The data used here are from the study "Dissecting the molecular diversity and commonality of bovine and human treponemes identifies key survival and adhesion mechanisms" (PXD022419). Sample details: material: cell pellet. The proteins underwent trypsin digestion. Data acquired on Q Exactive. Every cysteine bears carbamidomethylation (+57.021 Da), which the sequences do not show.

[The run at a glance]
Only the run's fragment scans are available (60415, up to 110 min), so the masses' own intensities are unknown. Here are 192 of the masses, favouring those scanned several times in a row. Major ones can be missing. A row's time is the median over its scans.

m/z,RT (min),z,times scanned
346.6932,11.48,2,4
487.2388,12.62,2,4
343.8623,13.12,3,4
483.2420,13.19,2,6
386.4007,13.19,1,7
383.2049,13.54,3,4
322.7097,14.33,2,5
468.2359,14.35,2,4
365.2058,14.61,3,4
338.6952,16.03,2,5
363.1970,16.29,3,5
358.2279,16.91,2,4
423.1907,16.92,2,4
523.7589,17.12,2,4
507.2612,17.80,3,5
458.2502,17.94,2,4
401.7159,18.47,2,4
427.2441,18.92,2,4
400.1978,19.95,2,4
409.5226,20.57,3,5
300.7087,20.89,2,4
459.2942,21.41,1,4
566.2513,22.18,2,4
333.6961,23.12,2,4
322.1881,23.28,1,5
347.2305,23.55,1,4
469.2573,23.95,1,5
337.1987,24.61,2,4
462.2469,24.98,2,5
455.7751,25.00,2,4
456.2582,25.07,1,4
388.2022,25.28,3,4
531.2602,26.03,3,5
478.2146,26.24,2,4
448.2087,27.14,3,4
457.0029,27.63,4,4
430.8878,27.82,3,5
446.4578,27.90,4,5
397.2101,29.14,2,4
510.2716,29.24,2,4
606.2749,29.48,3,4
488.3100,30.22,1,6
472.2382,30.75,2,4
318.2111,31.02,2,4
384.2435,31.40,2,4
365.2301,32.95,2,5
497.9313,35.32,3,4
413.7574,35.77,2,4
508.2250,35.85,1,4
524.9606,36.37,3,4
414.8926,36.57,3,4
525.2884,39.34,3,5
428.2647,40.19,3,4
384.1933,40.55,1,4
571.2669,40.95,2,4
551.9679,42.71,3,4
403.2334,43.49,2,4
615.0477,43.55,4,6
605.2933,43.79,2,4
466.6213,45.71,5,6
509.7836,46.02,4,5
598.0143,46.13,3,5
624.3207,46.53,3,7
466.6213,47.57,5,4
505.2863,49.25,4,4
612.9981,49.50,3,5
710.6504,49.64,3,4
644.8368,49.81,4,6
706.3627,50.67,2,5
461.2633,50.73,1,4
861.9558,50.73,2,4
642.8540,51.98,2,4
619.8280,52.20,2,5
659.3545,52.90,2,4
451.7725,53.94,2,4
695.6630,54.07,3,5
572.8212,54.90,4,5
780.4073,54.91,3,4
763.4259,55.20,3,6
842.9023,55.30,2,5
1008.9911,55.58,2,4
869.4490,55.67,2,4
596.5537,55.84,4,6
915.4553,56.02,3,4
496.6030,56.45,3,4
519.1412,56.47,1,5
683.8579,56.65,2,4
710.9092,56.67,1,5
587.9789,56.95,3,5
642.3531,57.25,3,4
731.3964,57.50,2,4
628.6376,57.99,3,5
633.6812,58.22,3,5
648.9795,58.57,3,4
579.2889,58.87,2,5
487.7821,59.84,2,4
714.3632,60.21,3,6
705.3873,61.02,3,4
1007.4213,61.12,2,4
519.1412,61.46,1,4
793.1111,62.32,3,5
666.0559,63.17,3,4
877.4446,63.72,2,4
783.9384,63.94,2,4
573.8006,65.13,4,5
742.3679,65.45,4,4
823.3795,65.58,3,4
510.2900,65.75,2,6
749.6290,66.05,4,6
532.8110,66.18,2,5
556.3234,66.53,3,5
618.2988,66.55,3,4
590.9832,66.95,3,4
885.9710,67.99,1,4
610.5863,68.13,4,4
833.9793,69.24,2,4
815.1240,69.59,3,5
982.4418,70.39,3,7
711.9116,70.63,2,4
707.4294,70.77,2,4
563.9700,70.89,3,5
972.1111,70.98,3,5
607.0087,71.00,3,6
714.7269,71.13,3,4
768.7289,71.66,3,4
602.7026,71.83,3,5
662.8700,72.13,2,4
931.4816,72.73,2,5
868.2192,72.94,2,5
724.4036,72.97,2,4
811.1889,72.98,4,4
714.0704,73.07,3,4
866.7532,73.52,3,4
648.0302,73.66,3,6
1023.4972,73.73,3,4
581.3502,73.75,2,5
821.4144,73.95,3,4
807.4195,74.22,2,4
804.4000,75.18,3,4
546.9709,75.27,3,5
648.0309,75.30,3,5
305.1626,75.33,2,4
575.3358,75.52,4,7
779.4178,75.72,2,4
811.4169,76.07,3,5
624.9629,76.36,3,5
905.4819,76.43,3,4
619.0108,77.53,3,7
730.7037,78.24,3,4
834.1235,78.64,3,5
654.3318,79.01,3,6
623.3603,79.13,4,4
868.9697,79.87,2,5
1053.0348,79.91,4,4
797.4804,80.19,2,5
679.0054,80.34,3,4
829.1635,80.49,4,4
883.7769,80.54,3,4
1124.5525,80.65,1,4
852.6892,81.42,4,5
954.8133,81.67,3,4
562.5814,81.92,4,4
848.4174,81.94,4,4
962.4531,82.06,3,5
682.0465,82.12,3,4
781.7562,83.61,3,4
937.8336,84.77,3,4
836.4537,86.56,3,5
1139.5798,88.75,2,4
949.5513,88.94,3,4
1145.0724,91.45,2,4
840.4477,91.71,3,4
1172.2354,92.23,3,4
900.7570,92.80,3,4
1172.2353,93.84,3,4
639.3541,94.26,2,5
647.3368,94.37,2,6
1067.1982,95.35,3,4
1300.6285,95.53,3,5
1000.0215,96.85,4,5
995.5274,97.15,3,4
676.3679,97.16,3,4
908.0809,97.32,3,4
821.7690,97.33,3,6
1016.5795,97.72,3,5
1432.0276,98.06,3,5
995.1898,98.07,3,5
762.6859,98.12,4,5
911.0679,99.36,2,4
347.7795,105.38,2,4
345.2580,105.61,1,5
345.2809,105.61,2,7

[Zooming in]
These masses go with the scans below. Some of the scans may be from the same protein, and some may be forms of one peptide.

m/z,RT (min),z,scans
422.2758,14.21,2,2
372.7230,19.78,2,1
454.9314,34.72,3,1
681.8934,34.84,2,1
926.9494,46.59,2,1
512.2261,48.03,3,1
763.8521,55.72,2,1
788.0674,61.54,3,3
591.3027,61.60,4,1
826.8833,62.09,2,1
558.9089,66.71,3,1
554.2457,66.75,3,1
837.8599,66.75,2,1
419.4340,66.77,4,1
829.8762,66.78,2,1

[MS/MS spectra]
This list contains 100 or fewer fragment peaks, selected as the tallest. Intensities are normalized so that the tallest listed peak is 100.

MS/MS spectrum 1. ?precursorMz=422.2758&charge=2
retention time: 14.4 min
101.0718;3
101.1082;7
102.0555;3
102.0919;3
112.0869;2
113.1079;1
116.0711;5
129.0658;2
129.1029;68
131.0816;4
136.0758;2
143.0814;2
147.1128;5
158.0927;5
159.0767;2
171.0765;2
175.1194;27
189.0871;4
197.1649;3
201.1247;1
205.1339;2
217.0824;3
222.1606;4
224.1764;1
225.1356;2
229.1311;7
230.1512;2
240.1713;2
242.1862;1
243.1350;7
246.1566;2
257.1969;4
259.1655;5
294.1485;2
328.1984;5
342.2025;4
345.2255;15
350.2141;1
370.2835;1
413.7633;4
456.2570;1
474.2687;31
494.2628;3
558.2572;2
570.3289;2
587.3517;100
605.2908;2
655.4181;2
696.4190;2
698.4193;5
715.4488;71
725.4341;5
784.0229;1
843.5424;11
Best hit: KKIEVAR - almost certain, 99%
From: Flagellar filament outer layer protein (flaA, A0A0B7GZY3, Treponema phagedenis)
Peaks accounted for: y1 +R = 175.1194, y2 +A = 246.1566, y3 +V = 345.2255, y4 +E = 474.2687, y5 +I = 587.3517, y6 +K = 715.4488, b2 +KK = 257.1969, b3 +I = 370.2835, y1-NH3 = 158.0927, y2-NH3 = 229.1311, y3-NH3 = 328.1984, y4-H2O = 456.2570, y5-NH3 = 570.3289, y6-NH3 = 698.4193, b2-NH3 = 240.1713, a1 = 101.1082, precursor-NH3++ = 413.7633, precursor = 843.5424, internal KI = 242.1862, internal IE = 243.1350, internal IEV = 342.2025, immonium E = 102.0555, immonium R-NH3 = 112.0869

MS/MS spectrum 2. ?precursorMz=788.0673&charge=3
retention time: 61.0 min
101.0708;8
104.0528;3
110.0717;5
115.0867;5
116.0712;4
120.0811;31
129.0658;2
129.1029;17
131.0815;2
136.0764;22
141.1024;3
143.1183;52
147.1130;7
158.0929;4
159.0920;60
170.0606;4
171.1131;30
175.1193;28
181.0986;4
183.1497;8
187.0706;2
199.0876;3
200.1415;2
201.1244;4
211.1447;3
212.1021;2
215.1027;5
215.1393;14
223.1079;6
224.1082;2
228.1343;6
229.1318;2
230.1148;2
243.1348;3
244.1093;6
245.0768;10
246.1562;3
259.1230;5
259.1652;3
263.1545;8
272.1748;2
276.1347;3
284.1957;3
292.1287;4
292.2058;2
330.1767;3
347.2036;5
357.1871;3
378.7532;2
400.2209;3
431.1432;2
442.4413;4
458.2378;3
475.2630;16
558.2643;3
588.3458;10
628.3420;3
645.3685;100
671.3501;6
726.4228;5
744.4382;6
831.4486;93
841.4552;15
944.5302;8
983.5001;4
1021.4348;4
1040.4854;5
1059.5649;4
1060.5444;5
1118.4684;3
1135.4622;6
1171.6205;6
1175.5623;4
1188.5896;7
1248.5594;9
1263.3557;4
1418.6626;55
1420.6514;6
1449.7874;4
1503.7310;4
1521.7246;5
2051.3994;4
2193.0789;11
Best hit: AVLNTARDFADEDIWGIQTAR - almost certain, 99%
From: Flagellar filament outer layer protein (flaA, A0A0B7GZY3, Treponema phagedenis)
Peaks accounted for: y1 +R = 175.1193, y2 +A = 246.1562, y3 +T = 347.2036, y4 +Q = 475.2630, y5 +I = 588.3458, y6 +G = 645.3685, y7 +W = 831.4486, y8 +I = 944.5302, y10 +ED = 1188.5896, y13 +FAD = 1521.7246, b2 +AV = 171.1131, b3 +L = 284.1957, b7 = 726.4228, b8 +D = 841.4552, b10 +FA = 1059.5649, b13 +DED = 1418.6626, y1-NH3 = 158.0929, y2-NH3 = 229.1318, y3-NH3 = 330.1767, y4-NH3 = 458.2378, y6-NH3 = 628.3420, y13-H2O = 1503.7310, a2 = 143.1183, internal AD = 187.0706, internal LN-CO = 200.1415, internal QT-H2O = 212.1021, internal LN = 228.1343, internal QT = 230.1148, internal WG = 244.1093, internal DE = 245.0768, internal LNTA = 400.2209, internal ADED = 431.1432, immonium Q = 101.0708, immonium F = 120.0811, immonium W = 159.0920

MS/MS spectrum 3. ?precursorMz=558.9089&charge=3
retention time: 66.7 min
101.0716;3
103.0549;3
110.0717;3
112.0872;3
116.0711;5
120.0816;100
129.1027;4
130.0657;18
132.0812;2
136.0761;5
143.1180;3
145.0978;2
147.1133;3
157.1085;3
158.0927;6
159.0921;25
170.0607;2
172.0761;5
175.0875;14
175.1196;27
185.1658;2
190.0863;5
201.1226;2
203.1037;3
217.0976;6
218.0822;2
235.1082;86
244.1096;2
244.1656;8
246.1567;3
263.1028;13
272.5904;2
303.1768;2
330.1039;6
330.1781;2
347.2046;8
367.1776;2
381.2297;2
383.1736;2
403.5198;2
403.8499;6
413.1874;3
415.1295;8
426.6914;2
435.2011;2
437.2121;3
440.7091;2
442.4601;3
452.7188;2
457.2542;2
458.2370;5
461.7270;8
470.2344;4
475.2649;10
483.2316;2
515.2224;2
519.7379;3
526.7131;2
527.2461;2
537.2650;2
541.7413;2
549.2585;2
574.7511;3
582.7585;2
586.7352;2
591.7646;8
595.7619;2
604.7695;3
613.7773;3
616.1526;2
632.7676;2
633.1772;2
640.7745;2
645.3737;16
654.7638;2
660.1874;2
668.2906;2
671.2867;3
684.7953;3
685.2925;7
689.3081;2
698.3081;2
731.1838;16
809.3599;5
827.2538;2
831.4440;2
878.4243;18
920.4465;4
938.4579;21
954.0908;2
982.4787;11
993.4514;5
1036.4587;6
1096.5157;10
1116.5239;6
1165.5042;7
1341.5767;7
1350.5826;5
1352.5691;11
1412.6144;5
Compared with scan 2, the neutral mass is about 687.48 Da lighter. Recurring here: that scan's y1, y2, y3, y4, y6 and y7. Moved by the same mass: scan 2's b13 to 731.1838 (b6 here).
Best hit: DFADEDIWGIQTAR with a calcium ion in place of two protons (+37.947 Da); the site is not settled - highly likely, 90%
From: Flagellar filament outer layer protein (flaA, A0A0B7GZY3, Treponema phagedenis)
Peaks accounted for: y1 +R = 175.1196, y2 +A = 246.1567, y3 +T = 347.2046, y4 +Q = 475.2649, y6 +GI = 645.3737, y7 +W = 831.4440, y9++ +D(ca)I = 549.2585, y10++ +E = 613.7773, y11 +D = 1341.5767, y11++ = 671.2867, y12 +A = 1412.6144, b2 +DF = 263.1028, b6 = 731.1838, y1-H2O = 157.1085, y1-NH3 = 158.0927, y3-NH3 = 330.1781, y4-H2O = 457.2542, y4-NH3 = 458.2370, y10-H2O++ = 604.7695, a2 = 235.1082, internal WG = 244.1096, immonium Q = 101.0716, immonium R-NH3 = 112.0872, immonium F = 120.0816, immonium W = 159.0921

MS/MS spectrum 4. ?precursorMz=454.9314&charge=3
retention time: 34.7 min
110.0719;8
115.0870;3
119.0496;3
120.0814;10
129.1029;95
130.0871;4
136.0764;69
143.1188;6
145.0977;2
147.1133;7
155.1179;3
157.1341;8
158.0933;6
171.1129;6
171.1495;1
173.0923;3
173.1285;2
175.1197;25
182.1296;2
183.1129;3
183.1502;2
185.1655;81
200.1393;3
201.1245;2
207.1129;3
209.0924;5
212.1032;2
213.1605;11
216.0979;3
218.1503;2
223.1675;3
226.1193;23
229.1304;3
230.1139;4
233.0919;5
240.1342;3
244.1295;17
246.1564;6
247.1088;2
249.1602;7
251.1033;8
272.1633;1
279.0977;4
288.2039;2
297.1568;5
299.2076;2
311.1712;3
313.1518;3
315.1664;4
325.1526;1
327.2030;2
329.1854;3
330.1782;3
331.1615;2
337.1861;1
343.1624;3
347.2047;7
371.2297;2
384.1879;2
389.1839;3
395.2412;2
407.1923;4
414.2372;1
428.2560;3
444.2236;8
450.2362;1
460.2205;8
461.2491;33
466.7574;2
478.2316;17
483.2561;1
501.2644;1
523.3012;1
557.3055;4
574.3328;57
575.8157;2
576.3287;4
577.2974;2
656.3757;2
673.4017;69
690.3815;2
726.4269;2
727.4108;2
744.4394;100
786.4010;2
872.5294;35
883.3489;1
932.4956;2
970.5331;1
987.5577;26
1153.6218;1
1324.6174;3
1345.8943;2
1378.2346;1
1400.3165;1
Best hit: VIYDKAVLNTAR - almost certain, 99%
From: Flagellar filament outer layer protein (flaA, A0A0B7GZY3, Treponema phagedenis)
Peaks accounted for: y1 +R = 175.1197, y2 +A = 246.1564, y3 +T = 347.2047, y4 +N = 461.2491, y5 +L = 574.3328, y6 +V = 673.4017, y7 +A = 744.4394, y8 +K = 872.5294, y9 +D = 987.5577, y10++ +Y = 575.8157, b2 +VI = 213.1605, b6 = 690.3815, y1-NH3 = 158.0933, y2-NH3 = 229.1304, y3-NH3 = 330.1782, y4-NH3 = 444.2236, y5-NH3 = 557.3055, y6-NH3 = 656.3757, y7-H2O = 726.4269, y7-NH3 = 727.4108, y8-NH3++ = 428.2560, y9-NH3 = 970.5331, b6-NH3++ = 337.1861, a2 = 185.1655, internal AV-CO = 143.1188, internal TA-CO = 145.0977, internal AV = 171.1129, internal TA = 173.0923, internal KA = 200.1393, internal NT = 216.0979, internal DK = 244.1295, internal YD-CO = 251.1033, internal YD = 279.0977, internal KAV = 299.2076, internal LNT-H2O = 311.1712, internal DKA = 315.1664, internal VLN = 327.2030, internal LNT = 329.1854, internal YDK = 407.1923, internal DKAV = 414.2372, internal YDKA = 478.2316, immonium Y = 136.0764

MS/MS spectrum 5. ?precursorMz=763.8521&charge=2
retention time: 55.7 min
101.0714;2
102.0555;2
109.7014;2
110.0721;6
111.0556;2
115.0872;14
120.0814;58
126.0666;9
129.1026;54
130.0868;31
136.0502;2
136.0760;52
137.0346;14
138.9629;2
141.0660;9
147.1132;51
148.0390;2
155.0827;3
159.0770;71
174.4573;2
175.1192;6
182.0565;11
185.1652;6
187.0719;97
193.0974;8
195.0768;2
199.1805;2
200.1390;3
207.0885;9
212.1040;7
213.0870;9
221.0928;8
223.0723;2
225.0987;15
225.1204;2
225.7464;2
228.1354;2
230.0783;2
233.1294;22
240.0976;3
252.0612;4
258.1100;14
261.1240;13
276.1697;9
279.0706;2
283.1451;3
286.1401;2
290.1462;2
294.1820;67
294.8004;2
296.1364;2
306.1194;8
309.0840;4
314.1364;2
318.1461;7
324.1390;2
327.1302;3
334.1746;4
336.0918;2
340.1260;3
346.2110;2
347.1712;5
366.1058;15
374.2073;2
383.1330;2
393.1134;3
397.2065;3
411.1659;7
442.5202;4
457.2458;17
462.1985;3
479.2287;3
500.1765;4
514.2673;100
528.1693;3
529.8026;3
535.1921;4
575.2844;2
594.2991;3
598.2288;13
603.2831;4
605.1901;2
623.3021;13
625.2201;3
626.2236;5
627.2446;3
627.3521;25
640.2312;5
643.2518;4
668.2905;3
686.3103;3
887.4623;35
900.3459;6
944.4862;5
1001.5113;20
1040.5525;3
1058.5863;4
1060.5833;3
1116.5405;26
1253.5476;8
Best hit: DAAH(ox)DGGPYIGYFK - highly likely, 90%
From: Flagellar filament outer layer protein (flaA, A0A0B7GZY3, Treponema phagedenis)
Peaks accounted for: y1 +K = 147.1132, y2 +F = 294.1820, y3 +Y = 457.2458, y4 +G = 514.2673, y5 +I = 627.3521, y7 +PY = 887.4623, y8 +G = 944.4862, y9 +G = 1001.5113, y10 +D = 1116.5405, b2 +DA = 187.0719, b3 +A = 258.1100, b4 +H(ox) = 411.1659, b7 +DGG = 640.2312, b9 +PY = 900.3459, y1-H2O = 129.1026, y1-NH3 = 130.0868, y2-H2O = 276.1697, b3-H2O = 240.0976, a2 = 159.0770, internal GP = 155.0827, internal GY-CO = 193.0974, internal GGP = 212.1040, internal GY = 221.0928, internal AH(ox) = 225.0987, internal DGG = 230.0783, internal PY-CO = 233.1294, internal PY = 261.1240, internal AAH(ox) = 296.1364, internal GPY = 318.1461, internal DGGP = 327.1302, internal YIG = 334.1746, internal AH(ox)D = 340.1260, internal PYI = 374.2073, internal H(ox)DGG = 383.1330, immonium H = 110.0721, immonium F = 120.0814, immonium Y = 136.0760

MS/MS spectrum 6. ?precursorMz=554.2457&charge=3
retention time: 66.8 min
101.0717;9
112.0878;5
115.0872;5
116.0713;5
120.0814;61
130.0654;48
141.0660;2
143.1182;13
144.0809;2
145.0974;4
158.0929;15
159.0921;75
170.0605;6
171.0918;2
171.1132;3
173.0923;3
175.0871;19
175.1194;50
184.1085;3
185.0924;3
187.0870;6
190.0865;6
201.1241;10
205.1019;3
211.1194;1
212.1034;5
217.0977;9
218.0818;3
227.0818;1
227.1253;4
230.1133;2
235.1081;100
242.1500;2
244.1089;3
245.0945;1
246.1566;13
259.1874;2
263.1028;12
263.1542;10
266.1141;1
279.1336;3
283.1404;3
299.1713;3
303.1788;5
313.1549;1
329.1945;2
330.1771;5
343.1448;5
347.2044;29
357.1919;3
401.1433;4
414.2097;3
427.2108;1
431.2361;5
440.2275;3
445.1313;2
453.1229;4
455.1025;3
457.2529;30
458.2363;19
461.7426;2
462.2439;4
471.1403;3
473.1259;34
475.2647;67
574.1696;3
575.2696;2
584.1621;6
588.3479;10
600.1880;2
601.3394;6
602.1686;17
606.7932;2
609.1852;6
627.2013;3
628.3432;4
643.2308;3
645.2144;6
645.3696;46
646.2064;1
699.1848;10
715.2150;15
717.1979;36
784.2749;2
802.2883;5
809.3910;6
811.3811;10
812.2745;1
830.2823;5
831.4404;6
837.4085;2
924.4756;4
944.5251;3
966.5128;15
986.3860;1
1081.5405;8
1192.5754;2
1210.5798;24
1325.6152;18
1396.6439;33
Compared with scan 3, this peptide measures about 13.99 Da lighter. Recurring here: that scan's b2, y1, y2, y3, y4 and y6. Shifted by that mass: scan 3's b6 to 717.1979.
Best hit: DFADEDIWGIQTAR + an aluminium ion in place of three protons (+23.958 Da) (site open) - highly likely, 90%
From: Flagellar filament outer layer protein (flaA, A0A0B7GZY3, Treponema phagedenis)
Peaks accounted for: y1 +R = 175.1194, y2 +A = 246.1566, y3 +T = 347.2044, y4 +Q = 475.2647, y5 +I = 588.3479, y6 +G = 645.3696, y8 +IW = 944.5251, b2 +DF = 263.1028, b4 +AD(al) = 473.1259, b5 +E = 602.1686, b6 +D = 717.1979, b7 +I = 830.2823, y1-NH3 = 158.0929, y3-H2O = 329.1945, y3-NH3 = 330.1771, y4-H2O = 457.2529, y4-NH3 = 458.2363, y6-NH3 = 628.3432, b2-H2O = 245.0945, b5-H2O = 584.1621, b6-H2O = 699.1848, b7-H2O = 812.2745, a2 = 235.1081, a4 = 445.1313, a5 = 574.1696, a7 = 802.2883, internal GI-CO = 143.1182, internal TA-CO = 145.0974, internal GI = 171.1132, internal TA = 173.0923, internal QT-H2O = 212.1034, internal QT = 230.1133, internal IQ = 242.1500, internal WG = 244.1089, internal GIQ = 299.1713, internal IWG = 357.1919, internal AD(al)ED = 455.1025, immonium Q = 101.0717, immonium R-NH3 = 112.0878, immonium F = 120.0814, immonium W = 159.0921

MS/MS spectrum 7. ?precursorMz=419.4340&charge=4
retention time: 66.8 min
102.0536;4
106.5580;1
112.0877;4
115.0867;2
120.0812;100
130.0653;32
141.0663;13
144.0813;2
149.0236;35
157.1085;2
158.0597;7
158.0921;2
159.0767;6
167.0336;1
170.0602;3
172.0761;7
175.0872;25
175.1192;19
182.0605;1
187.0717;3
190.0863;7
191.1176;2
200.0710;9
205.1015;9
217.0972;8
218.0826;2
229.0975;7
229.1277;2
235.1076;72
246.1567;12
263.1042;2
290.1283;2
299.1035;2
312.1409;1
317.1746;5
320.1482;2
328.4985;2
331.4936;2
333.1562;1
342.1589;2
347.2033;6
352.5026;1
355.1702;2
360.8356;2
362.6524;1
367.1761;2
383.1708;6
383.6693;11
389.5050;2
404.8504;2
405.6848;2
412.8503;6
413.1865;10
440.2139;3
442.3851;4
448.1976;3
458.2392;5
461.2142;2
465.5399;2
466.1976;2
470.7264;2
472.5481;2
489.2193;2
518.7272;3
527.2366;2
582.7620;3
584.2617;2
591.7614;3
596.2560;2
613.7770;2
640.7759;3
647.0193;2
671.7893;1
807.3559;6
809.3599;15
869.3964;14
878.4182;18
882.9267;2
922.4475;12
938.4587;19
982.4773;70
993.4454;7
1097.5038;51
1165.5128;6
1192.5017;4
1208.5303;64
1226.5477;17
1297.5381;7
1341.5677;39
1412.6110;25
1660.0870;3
Same neutral mass and time as scan 3, whose b2, y2, y3, y10++, y11 and y12 are here too. So it is probably the same peptide, though this scan can't settle it alone.
Best hit: none found

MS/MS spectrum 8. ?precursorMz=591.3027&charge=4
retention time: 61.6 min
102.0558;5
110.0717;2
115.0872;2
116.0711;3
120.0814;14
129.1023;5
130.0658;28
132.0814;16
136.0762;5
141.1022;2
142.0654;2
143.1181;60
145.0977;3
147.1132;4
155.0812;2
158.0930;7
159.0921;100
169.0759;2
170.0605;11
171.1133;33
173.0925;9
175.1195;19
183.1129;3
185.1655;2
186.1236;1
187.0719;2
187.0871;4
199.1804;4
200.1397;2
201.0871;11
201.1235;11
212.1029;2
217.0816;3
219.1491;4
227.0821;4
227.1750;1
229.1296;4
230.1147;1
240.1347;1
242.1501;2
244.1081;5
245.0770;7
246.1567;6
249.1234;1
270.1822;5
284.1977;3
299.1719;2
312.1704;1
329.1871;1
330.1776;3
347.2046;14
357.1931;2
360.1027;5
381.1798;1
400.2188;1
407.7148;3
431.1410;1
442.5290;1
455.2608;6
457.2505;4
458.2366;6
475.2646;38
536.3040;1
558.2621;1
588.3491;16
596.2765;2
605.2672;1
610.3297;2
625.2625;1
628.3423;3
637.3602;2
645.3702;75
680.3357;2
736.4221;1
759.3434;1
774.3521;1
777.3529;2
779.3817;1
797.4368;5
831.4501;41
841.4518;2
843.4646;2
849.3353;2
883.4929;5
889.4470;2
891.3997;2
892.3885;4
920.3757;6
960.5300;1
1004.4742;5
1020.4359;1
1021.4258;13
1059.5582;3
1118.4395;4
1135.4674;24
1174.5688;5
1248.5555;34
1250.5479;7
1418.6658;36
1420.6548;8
Same neutral mass as scan 2, in a different charge state. Shared peaks include scan 2's b13, y1, y2, y3, y4, y5, y6 and y7.
Best hit: AVLNTARDFADEDIWGIQTAR - almost certain, 99%
From: Flagellar filament outer layer protein (flaA, A0A0B7GZY3, Treponema phagedenis)
Peaks accounted for: y1 +R = 175.1195, y2 +A = 246.1567, y3 +T = 347.2046, y4 +Q = 475.2646, y5 +I = 588.3491, y6 +G = 645.3702, y7 +W = 831.4501, b2 +AV = 171.1133, b3 +L = 284.1977, b8 = 841.4518, b10 +FA = 1059.5582, b13 +DED = 1418.6658, y1-NH3 = 158.0930, y2-NH3 = 229.1296, y3-NH3 = 330.1776, y4-H2O = 457.2505, y4-NH3 = 458.2366, y6-NH3 = 628.3423, y7-NH3++ = 407.7148, a2 = 143.1181, internal TA-CO = 145.0977, internal TA-H2O = 155.0812, internal TA = 173.0925, internal AD = 187.0719, internal QT-H2O = 212.1029, internal DE-CO = 217.0816, internal QT = 230.1147, internal IQ = 242.1501, internal WG = 244.1081, internal DE = 245.0770, internal GIQ = 299.1719, internal IWG = 357.1931, internal DED = 360.1027, internal LNTA = 400.2188, internal ADED = 431.1410, immonium E = 102.0558, immonium F = 120.0814, immonium W = 159.0921

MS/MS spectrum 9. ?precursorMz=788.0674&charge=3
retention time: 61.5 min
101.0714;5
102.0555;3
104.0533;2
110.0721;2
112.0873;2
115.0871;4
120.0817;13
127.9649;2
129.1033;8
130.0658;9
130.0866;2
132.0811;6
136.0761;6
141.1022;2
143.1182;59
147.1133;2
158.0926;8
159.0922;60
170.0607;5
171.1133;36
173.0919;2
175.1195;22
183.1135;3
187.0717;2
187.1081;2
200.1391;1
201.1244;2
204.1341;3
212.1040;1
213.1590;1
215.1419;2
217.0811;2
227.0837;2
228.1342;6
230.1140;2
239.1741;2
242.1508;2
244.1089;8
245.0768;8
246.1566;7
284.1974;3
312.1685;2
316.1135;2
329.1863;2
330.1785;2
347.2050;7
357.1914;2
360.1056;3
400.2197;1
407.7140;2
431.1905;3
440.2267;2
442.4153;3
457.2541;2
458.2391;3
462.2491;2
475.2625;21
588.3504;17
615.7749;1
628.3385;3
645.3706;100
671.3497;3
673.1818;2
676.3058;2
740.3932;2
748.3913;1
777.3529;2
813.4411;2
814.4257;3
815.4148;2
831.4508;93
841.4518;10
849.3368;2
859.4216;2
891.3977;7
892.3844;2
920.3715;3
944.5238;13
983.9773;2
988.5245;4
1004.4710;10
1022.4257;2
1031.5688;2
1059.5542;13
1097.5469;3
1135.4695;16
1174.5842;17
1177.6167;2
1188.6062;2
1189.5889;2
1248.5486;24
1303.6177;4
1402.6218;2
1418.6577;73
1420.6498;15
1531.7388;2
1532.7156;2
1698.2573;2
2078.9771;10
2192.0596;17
The same precursor as scan 2. Shared peaks include scan 2's y2, y3, y4, y5, y6, y7, y8 and y10.
Best hit: AVLNTARDFADEDIWGIQTAR - almost certain, 99%
From: Flagellar filament outer layer protein (flaA, A0A0B7GZY3, Treponema phagedenis)
Peaks accounted for: y1 +R = 175.1195, y2 +A = 246.1566, y3 +T = 347.2050, y4 +Q = 475.2625, y5 +I = 588.3504, y6 +G = 645.3706, y7 +W = 831.4508, y8 +I = 944.5238, y10 +ED = 1188.6062, y18 = 2078.9771, y19 +L = 2192.0596, b2 +AV = 171.1133, b3 +L = 284.1974, b8 = 841.4518, b9 +F = 988.5245, b10 +A = 1059.5542, b11 +D = 1174.5842, b12 +E = 1303.6177, b13 +D = 1418.6577, b14 +I = 1531.7388, b15++ +W = 859.4216, y1-NH3 = 158.0926, y3-NH3 = 330.1785, y4-H2O = 457.2541, y4-NH3 = 458.2391, y6-NH3 = 628.3385, y7-H2O = 813.4411, y7-NH3 = 814.4257, y7-NH3++ = 407.7140, a2 = 143.1182, a10 = 1031.5688, internal TA = 173.0919, internal AD = 187.0717, internal LN-CO = 200.1391, internal QT-H2O = 212.1040, internal VL = 213.1590, internal DE-CO = 217.0811, internal LN = 228.1342, internal QT = 230.1140, internal IQ = 242.1508, internal WG = 244.1089, internal DE = 245.0768, internal ADE = 316.1135, internal IWG = 357.1914, internal DED = 360.1056, internal LNTA = 400.2197, immonium Q = 101.0714, immonium E = 102.0555, immonium R-NH3 = 112.0873, immonium F = 120.0817, immonium W = 159.0922

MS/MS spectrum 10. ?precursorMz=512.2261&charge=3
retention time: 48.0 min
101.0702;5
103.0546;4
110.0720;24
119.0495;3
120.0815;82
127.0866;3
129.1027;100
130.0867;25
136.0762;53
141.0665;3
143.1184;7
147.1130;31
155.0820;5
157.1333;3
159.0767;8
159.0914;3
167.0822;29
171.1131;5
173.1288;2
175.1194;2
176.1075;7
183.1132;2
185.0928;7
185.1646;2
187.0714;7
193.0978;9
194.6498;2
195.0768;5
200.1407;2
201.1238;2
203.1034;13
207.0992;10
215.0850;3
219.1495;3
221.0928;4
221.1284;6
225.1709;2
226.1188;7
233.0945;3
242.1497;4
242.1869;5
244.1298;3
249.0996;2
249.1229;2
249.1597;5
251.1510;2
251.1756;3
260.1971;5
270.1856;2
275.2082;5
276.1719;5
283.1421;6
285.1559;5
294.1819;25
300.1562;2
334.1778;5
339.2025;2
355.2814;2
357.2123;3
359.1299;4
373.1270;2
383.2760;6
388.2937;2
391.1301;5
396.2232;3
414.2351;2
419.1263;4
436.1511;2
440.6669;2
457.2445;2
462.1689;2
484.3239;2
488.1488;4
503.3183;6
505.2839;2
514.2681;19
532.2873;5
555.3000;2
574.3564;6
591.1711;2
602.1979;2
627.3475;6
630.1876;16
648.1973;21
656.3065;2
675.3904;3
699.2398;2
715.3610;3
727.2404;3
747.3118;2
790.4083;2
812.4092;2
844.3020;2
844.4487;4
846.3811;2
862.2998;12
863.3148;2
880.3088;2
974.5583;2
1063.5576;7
Against scan 5, this peptide measures about 7.97 Da heavier. Recurring here: that scan's b2, y1, y2, y3, y4 and y5. Moved by the same mass: scan 5's b7 to 648.1973.
Best hit: DAAHDGGPYIGYFK + an aluminium ion in place of three protons (+23.958 Da) (site open) - highly likely, 90%
From: Flagellar filament outer layer protein (flaA, A0A0B7GZY3, Treponema phagedenis)
Peaks accounted for: y1 +K = 147.1130, y2 +F = 294.1819, y3 +Y = 457.2445, y4 +G = 514.2681, y5 +I = 627.3475, y6 +Y = 790.4083, b2 +DA = 187.0714, b6 = 591.1711, b7 +G = 648.1973, b8++ +P = 373.1270, y1-H2O = 129.1027, y1-NH3 = 130.0867, y2-H2O = 276.1719, y4-NH3++ = 249.1229, b7-H2O = 630.1876, b8-H2O = 727.2404, a2 = 159.0767, internal GP-CO = 127.0866, internal IG-CO = 143.1184, internal GP = 155.0820, internal IG = 171.1131, internal GY-CO = 193.0978, internal GY = 221.0928, internal YIG = 334.1778, internal AAHD(al) = 419.1263, immonium H = 110.0720, immonium F = 120.0815, immonium Y = 136.0762

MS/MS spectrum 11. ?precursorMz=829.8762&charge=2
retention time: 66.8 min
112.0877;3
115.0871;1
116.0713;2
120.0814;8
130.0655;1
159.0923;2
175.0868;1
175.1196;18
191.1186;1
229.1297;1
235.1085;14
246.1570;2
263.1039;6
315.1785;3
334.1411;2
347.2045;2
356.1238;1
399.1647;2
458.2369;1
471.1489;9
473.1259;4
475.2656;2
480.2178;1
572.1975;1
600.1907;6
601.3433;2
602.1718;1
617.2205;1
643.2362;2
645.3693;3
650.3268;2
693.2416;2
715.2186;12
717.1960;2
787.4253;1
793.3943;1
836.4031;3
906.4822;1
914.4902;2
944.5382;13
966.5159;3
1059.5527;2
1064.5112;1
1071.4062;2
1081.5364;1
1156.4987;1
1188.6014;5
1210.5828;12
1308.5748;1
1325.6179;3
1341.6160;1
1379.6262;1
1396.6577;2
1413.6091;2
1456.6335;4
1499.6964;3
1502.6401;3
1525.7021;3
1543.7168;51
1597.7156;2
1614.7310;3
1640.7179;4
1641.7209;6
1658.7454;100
Against scan 6, the neutral mass is about 1.98 Da lighter. Recurring here: that scan's b2, y1, y2, y3, y4, y6 and y8. Moved by the same mass: that scan's b4 to 471.1489, b5 to 600.1907, b6 to 715.2186.
Best hit: DFADEDIWGIQTAR and a sodium ion in place of a proton (+21.982 Da), position not fixed by the fragments - highly likely, 90%
From: Flagellar filament outer layer protein (flaA, A0A0B7GZY3, Treponema phagedenis)
Peaks accounted for: y1 +R = 175.1196, y2 +A = 246.1570, y3 +T = 347.2045, y4 +Q = 475.2656, y6 +GI = 645.3693, y8 +IW = 944.5382, y9 +D = 1059.5527, y10 +E = 1188.6014, y11 +D(na) = 1325.6179, y12 +A = 1396.6577, y13 +F = 1543.7168, b2 +DF = 263.1039, b3 +A = 334.1411, b4 +D(na) = 471.1489, b5 +E = 600.1907, b6 +D = 715.2186, b9 +IWG = 1071.4062, b12 +IQT = 1413.6091, y2-NH3 = 229.1297, y4-NH3 = 458.2369, y11-NH3 = 1308.5748, y12-NH3 = 1379.6262, y13-H2O = 1525.7021, a2 = 235.1085, a5 = 572.1975, precursor = 1658.7454, internal FAD(na) = 356.1238, immonium R-NH3 = 112.0877, immonium F = 120.0814, immonium W = 159.0923

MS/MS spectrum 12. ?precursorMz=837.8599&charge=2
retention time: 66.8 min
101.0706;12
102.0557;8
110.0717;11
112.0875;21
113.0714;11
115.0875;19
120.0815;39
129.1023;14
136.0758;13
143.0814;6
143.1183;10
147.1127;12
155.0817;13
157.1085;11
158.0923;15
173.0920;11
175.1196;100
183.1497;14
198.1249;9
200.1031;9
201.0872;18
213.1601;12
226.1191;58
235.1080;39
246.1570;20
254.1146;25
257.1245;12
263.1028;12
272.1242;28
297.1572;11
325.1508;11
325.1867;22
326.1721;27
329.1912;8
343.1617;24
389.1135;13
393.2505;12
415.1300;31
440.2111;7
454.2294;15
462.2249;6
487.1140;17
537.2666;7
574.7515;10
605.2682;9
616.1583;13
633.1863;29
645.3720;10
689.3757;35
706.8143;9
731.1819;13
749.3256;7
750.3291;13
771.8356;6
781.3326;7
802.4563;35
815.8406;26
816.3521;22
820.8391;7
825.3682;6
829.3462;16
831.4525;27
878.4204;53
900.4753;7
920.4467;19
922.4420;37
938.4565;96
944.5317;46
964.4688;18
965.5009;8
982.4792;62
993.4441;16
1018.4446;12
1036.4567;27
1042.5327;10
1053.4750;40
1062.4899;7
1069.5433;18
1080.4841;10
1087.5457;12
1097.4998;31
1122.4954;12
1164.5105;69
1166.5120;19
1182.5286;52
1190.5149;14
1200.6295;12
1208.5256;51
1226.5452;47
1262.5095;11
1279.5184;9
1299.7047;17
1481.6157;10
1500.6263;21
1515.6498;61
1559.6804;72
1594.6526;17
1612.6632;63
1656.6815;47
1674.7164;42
The same neutral mass as scan 3, at another charge and at about the same time. Recurring here: that scan's b2, b6, y1, y2, y6 and y7.
Best hit: DFADEDIWGIQTAR with a calcium ion in place of two protons (+37.947 Da); the site is not settled - highly likely, 90%
From: Flagellar filament outer layer protein (flaA, A0A0B7GZY3, Treponema phagedenis)
Peaks accounted for: y1 +R = 175.1196, y2 +A = 246.1570, y6 = 645.3720, y7 +W = 831.4525, y8 +I = 944.5317, y9 +D(ca) = 1097.4998, y10 +E = 1226.5452, y12++ +AD = 706.8143, y13 +F = 1559.6804, b2 +DF = 263.1028, b6 = 731.1819, y1-H2O = 157.1085, y1-NH3 = 158.0923, y3-H2O = 329.1912, y9-NH3 = 1080.4841, y10-H2O = 1208.5256, y10-NH3++ = 605.2682, y13-NH3++ = 771.8356, a2 = 235.1080, precursor-NH3++ = 829.3462, precursor = 1674.7164, immonium Q = 101.0706, immonium E = 102.0557, immonium R-NH3 = 112.0875, immonium F = 120.0815

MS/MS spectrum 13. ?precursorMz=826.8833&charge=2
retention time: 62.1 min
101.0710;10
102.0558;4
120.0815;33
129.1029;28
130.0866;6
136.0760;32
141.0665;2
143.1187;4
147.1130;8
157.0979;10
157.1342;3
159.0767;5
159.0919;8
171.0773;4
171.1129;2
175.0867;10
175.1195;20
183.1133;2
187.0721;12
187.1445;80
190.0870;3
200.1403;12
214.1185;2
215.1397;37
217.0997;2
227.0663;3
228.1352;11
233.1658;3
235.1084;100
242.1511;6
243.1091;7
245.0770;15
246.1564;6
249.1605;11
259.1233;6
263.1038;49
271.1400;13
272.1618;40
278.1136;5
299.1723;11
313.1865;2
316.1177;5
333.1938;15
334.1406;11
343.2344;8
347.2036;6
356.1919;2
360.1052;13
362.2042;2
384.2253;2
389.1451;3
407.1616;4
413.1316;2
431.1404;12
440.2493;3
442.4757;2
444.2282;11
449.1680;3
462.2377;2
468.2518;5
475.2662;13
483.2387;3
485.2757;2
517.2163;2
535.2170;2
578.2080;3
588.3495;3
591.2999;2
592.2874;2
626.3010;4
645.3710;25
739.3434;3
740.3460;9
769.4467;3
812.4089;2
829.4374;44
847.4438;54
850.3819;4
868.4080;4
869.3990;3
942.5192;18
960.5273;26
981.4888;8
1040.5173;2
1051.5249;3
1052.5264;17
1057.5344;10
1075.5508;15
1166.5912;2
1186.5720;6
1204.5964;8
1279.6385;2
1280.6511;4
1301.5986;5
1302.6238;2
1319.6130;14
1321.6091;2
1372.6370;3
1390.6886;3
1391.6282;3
Compared with scan 11, this peptide measures about 5.99 Da lighter. Shared peaks include scan 11's b2, b3, y1, y2, y3, y4 and y6. Moved by the same mass: scan 11's y11 to 1319.6130.
Best hit: DFADEDIW(ox)GIQTAR - highly likely, 90%
From: Flagellar filament outer layer protein (flaA, A0A0B7GZY3, Treponema phagedenis)
Peaks accounted for: y1 +R = 175.1195, y2 +A = 246.1564, y3 +T = 347.2036, y4 +Q = 475.2662, y5 +I = 588.3495, y6 +G = 645.3710, y7 +W(ox) = 847.4438, y8 +I = 960.5273, y9 +D = 1075.5508, y10 +E = 1204.5964, y11 +D = 1319.6130, b2 +DF = 263.1038, b3 +A = 334.1406, b4 +D = 449.1680, b5 +E = 578.2080, y7-H2O = 829.4374, y8-H2O = 942.5192, y9-H2O = 1057.5344, y10-H2O = 1186.5720, y11-H2O = 1301.5986, y12-H2O = 1372.6370, a2 = 235.1084, internal GI-CO = 143.1187, internal AD-CO = 159.0767, internal GI = 171.1129, internal AD = 187.0721, internal DE-H2O = 227.0663, internal IQ = 242.1511, internal DE = 245.0770, internal GIQ = 299.1723, internal DED = 360.1052, internal ADED = 431.1404, immonium Q = 101.0710, immonium E = 102.0558, immonium F = 120.0815, immonium W = 159.0919

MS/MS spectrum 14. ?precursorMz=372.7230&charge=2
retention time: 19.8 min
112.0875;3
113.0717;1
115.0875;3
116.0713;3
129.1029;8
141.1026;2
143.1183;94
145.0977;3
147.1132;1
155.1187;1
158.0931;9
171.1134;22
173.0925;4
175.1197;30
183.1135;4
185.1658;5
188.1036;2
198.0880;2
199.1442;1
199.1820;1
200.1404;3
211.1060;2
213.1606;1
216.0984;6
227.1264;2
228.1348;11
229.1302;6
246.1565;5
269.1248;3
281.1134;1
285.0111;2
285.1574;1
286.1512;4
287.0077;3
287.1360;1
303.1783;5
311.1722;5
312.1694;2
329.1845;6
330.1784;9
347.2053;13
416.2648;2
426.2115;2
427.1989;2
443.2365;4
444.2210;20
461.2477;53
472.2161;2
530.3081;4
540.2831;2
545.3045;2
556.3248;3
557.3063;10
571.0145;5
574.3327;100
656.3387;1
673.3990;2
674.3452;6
Compared with scan 4, the neutral mass is about 618.34 Da lighter. Recurring here: that scan's y1, y2, y3, y4, y5 and y6.
Best hit: AVLNTAR - almost certain, 99%
From: Flagellar filament outer layer protein (flaA, A0A0B7GZY3, Treponema phagedenis)
Peaks accounted for: y1 +R = 175.1197, y2 +A = 246.1565, y3 +T = 347.2053, y4 +N = 461.2477, y5 +L = 574.3327, y6 +V = 673.3990, b2 +AV = 171.1134, y1-NH3 = 158.0931, y2-NH3 = 229.1302, y3-NH3 = 330.1784, y4-H2O = 443.2365, y4-NH3 = 444.2210, y5-H2O = 556.3248, y5-NH3 = 557.3063, a2 = 143.1183, internal TA-CO = 145.0977, internal TA = 173.0925, internal VL-CO = 185.1658, internal NT-CO = 188.1036, internal NT-H2O = 198.0880, internal LN-CO = 200.1404, internal VL = 213.1606, internal NT = 216.0984, internal LN = 228.1348, internal NTA-H2O = 269.1248, internal NTA = 287.1360, internal LNT-H2O = 311.1722, internal LNT = 329.1845, immonium R-NH3 = 112.0875

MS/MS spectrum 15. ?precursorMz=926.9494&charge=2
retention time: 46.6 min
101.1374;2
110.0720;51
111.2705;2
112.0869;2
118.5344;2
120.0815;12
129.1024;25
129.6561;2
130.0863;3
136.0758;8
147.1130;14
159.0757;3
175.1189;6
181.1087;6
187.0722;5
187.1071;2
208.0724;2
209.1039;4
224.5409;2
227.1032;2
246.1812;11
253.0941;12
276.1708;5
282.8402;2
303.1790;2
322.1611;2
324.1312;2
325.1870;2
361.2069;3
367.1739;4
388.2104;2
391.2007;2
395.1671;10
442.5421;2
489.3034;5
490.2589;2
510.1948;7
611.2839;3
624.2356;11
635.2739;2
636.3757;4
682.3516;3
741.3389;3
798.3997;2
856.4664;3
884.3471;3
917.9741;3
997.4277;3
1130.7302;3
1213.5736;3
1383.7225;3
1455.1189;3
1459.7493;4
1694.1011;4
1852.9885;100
Best hit: DAAHDGGPYIGYFKDVK - almost certain, 99%
From: Flagellar filament outer layer protein (flaA, A0A0B7GZY3, Treponema phagedenis)
Peaks accounted for: y1 +K = 147.1130, y2 +V = 246.1812, y3 +D = 361.2069, y4 +K = 489.3034, y5 +F = 636.3757, y7 +GY = 856.4664, y14++ = 798.3997, b2 +DA = 187.0722, b4 +AH = 395.1671, b5 +D = 510.1948, b7 +GG = 624.2356, b9 +PY = 884.3471, b10 +I = 997.4277, y1-H2O = 129.1024, y1-NH3 = 130.0863, a2 = 159.0757, a4 = 367.1739, internal AH-CO = 181.1087, internal AH = 209.1039, internal HD = 253.0941, internal FK = 276.1708, internal AHD = 324.1312, internal FKD = 391.2007, immonium H = 110.0720, immonium F = 120.0815, immonium Y = 136.0758

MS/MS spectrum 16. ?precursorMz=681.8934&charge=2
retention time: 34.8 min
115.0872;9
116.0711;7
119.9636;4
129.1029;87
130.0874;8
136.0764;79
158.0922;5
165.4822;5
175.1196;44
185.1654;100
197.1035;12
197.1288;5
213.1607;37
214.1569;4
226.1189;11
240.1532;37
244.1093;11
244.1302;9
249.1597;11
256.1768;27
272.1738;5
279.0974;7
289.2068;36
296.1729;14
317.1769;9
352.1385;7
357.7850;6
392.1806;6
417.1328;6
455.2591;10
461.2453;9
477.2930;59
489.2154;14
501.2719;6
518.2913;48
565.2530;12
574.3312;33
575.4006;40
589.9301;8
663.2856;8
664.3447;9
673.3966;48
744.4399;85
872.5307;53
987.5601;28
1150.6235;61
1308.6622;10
Same neutral mass as scan 4, in a different charge state and at about the same time. Shared peaks include that scan's b2, y1, y4, y5, y6, y7, y8 and y9.
Best hit: VIYDKAVLNTAR - almost certain, 99%
From: Flagellar filament outer layer protein (flaA, A0A0B7GZY3, Treponema phagedenis)
Peaks accounted for: y1 +R = 175.1196, y4 +NTA = 461.2453, y5 +L = 574.3312, y6 +V = 673.3966, y7 +A = 744.4399, y8 +K = 872.5307, y9 +D = 987.5601, y10 +Y = 1150.6235, b2 +VI = 213.1607, y1-NH3 = 158.0922, a2 = 185.1654, internal DK = 244.1302, internal YD = 279.0974, internal IYD = 392.1806, immonium Y = 136.0764

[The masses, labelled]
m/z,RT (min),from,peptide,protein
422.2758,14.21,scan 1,KKIEVAR,flaA
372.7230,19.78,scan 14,AVLNTAR,flaA
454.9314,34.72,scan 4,VIYDKAVLNTAR,flaA
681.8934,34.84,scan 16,VIYDKAVLNTAR,flaA
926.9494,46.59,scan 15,DAAHDGGPYIGYFKDVK,flaA
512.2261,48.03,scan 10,DAAHDGGPYIGYFK with an aluminium ion in place of three protons (+23.958 Da) (unlocalised),flaA
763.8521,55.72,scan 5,DAAH(ox)DGGPYIGYFK,flaA
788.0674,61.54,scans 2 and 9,AVLNTARDFADEDIWGIQTAR,flaA
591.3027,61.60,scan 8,AVLNTARDFADEDIWGIQTAR,flaA
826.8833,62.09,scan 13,DFADEDIW(ox)GIQTAR,flaA
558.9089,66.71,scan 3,DFADEDIWGIQTAR with a calcium ion in place of two protons (+37.947 Da); the site is not settled,flaA
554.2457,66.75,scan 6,DFADEDIWGIQTAR with an aluminium ion in place of three protons (+23.958 Da); the site is not settled,flaA
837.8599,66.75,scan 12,DFADEDIWGIQTAR + a calcium ion in place of two protons (+37.947 Da) (site open),flaA
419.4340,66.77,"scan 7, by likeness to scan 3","DFADEDIWGIQTAR and a calcium ion in place of two protons (+37.947 Da), position not fixed by the fragments",flaA
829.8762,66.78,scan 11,DFADEDIWGIQTAR with a sodium ion in place of a proton (+21.982 Da) (unlocalised),flaA

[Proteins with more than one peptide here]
- Scans 1, 2, 3, 4, 5, 6, 8, 9, 10, 11, 12, 13, 14, 15 and 16: 7 peptides of Flagellar filament outer layer protein (flaA, A0A0B7GZY3, Treponema phagedenis). These scans cover residues 264-306 and 311-317 of its 360 residues.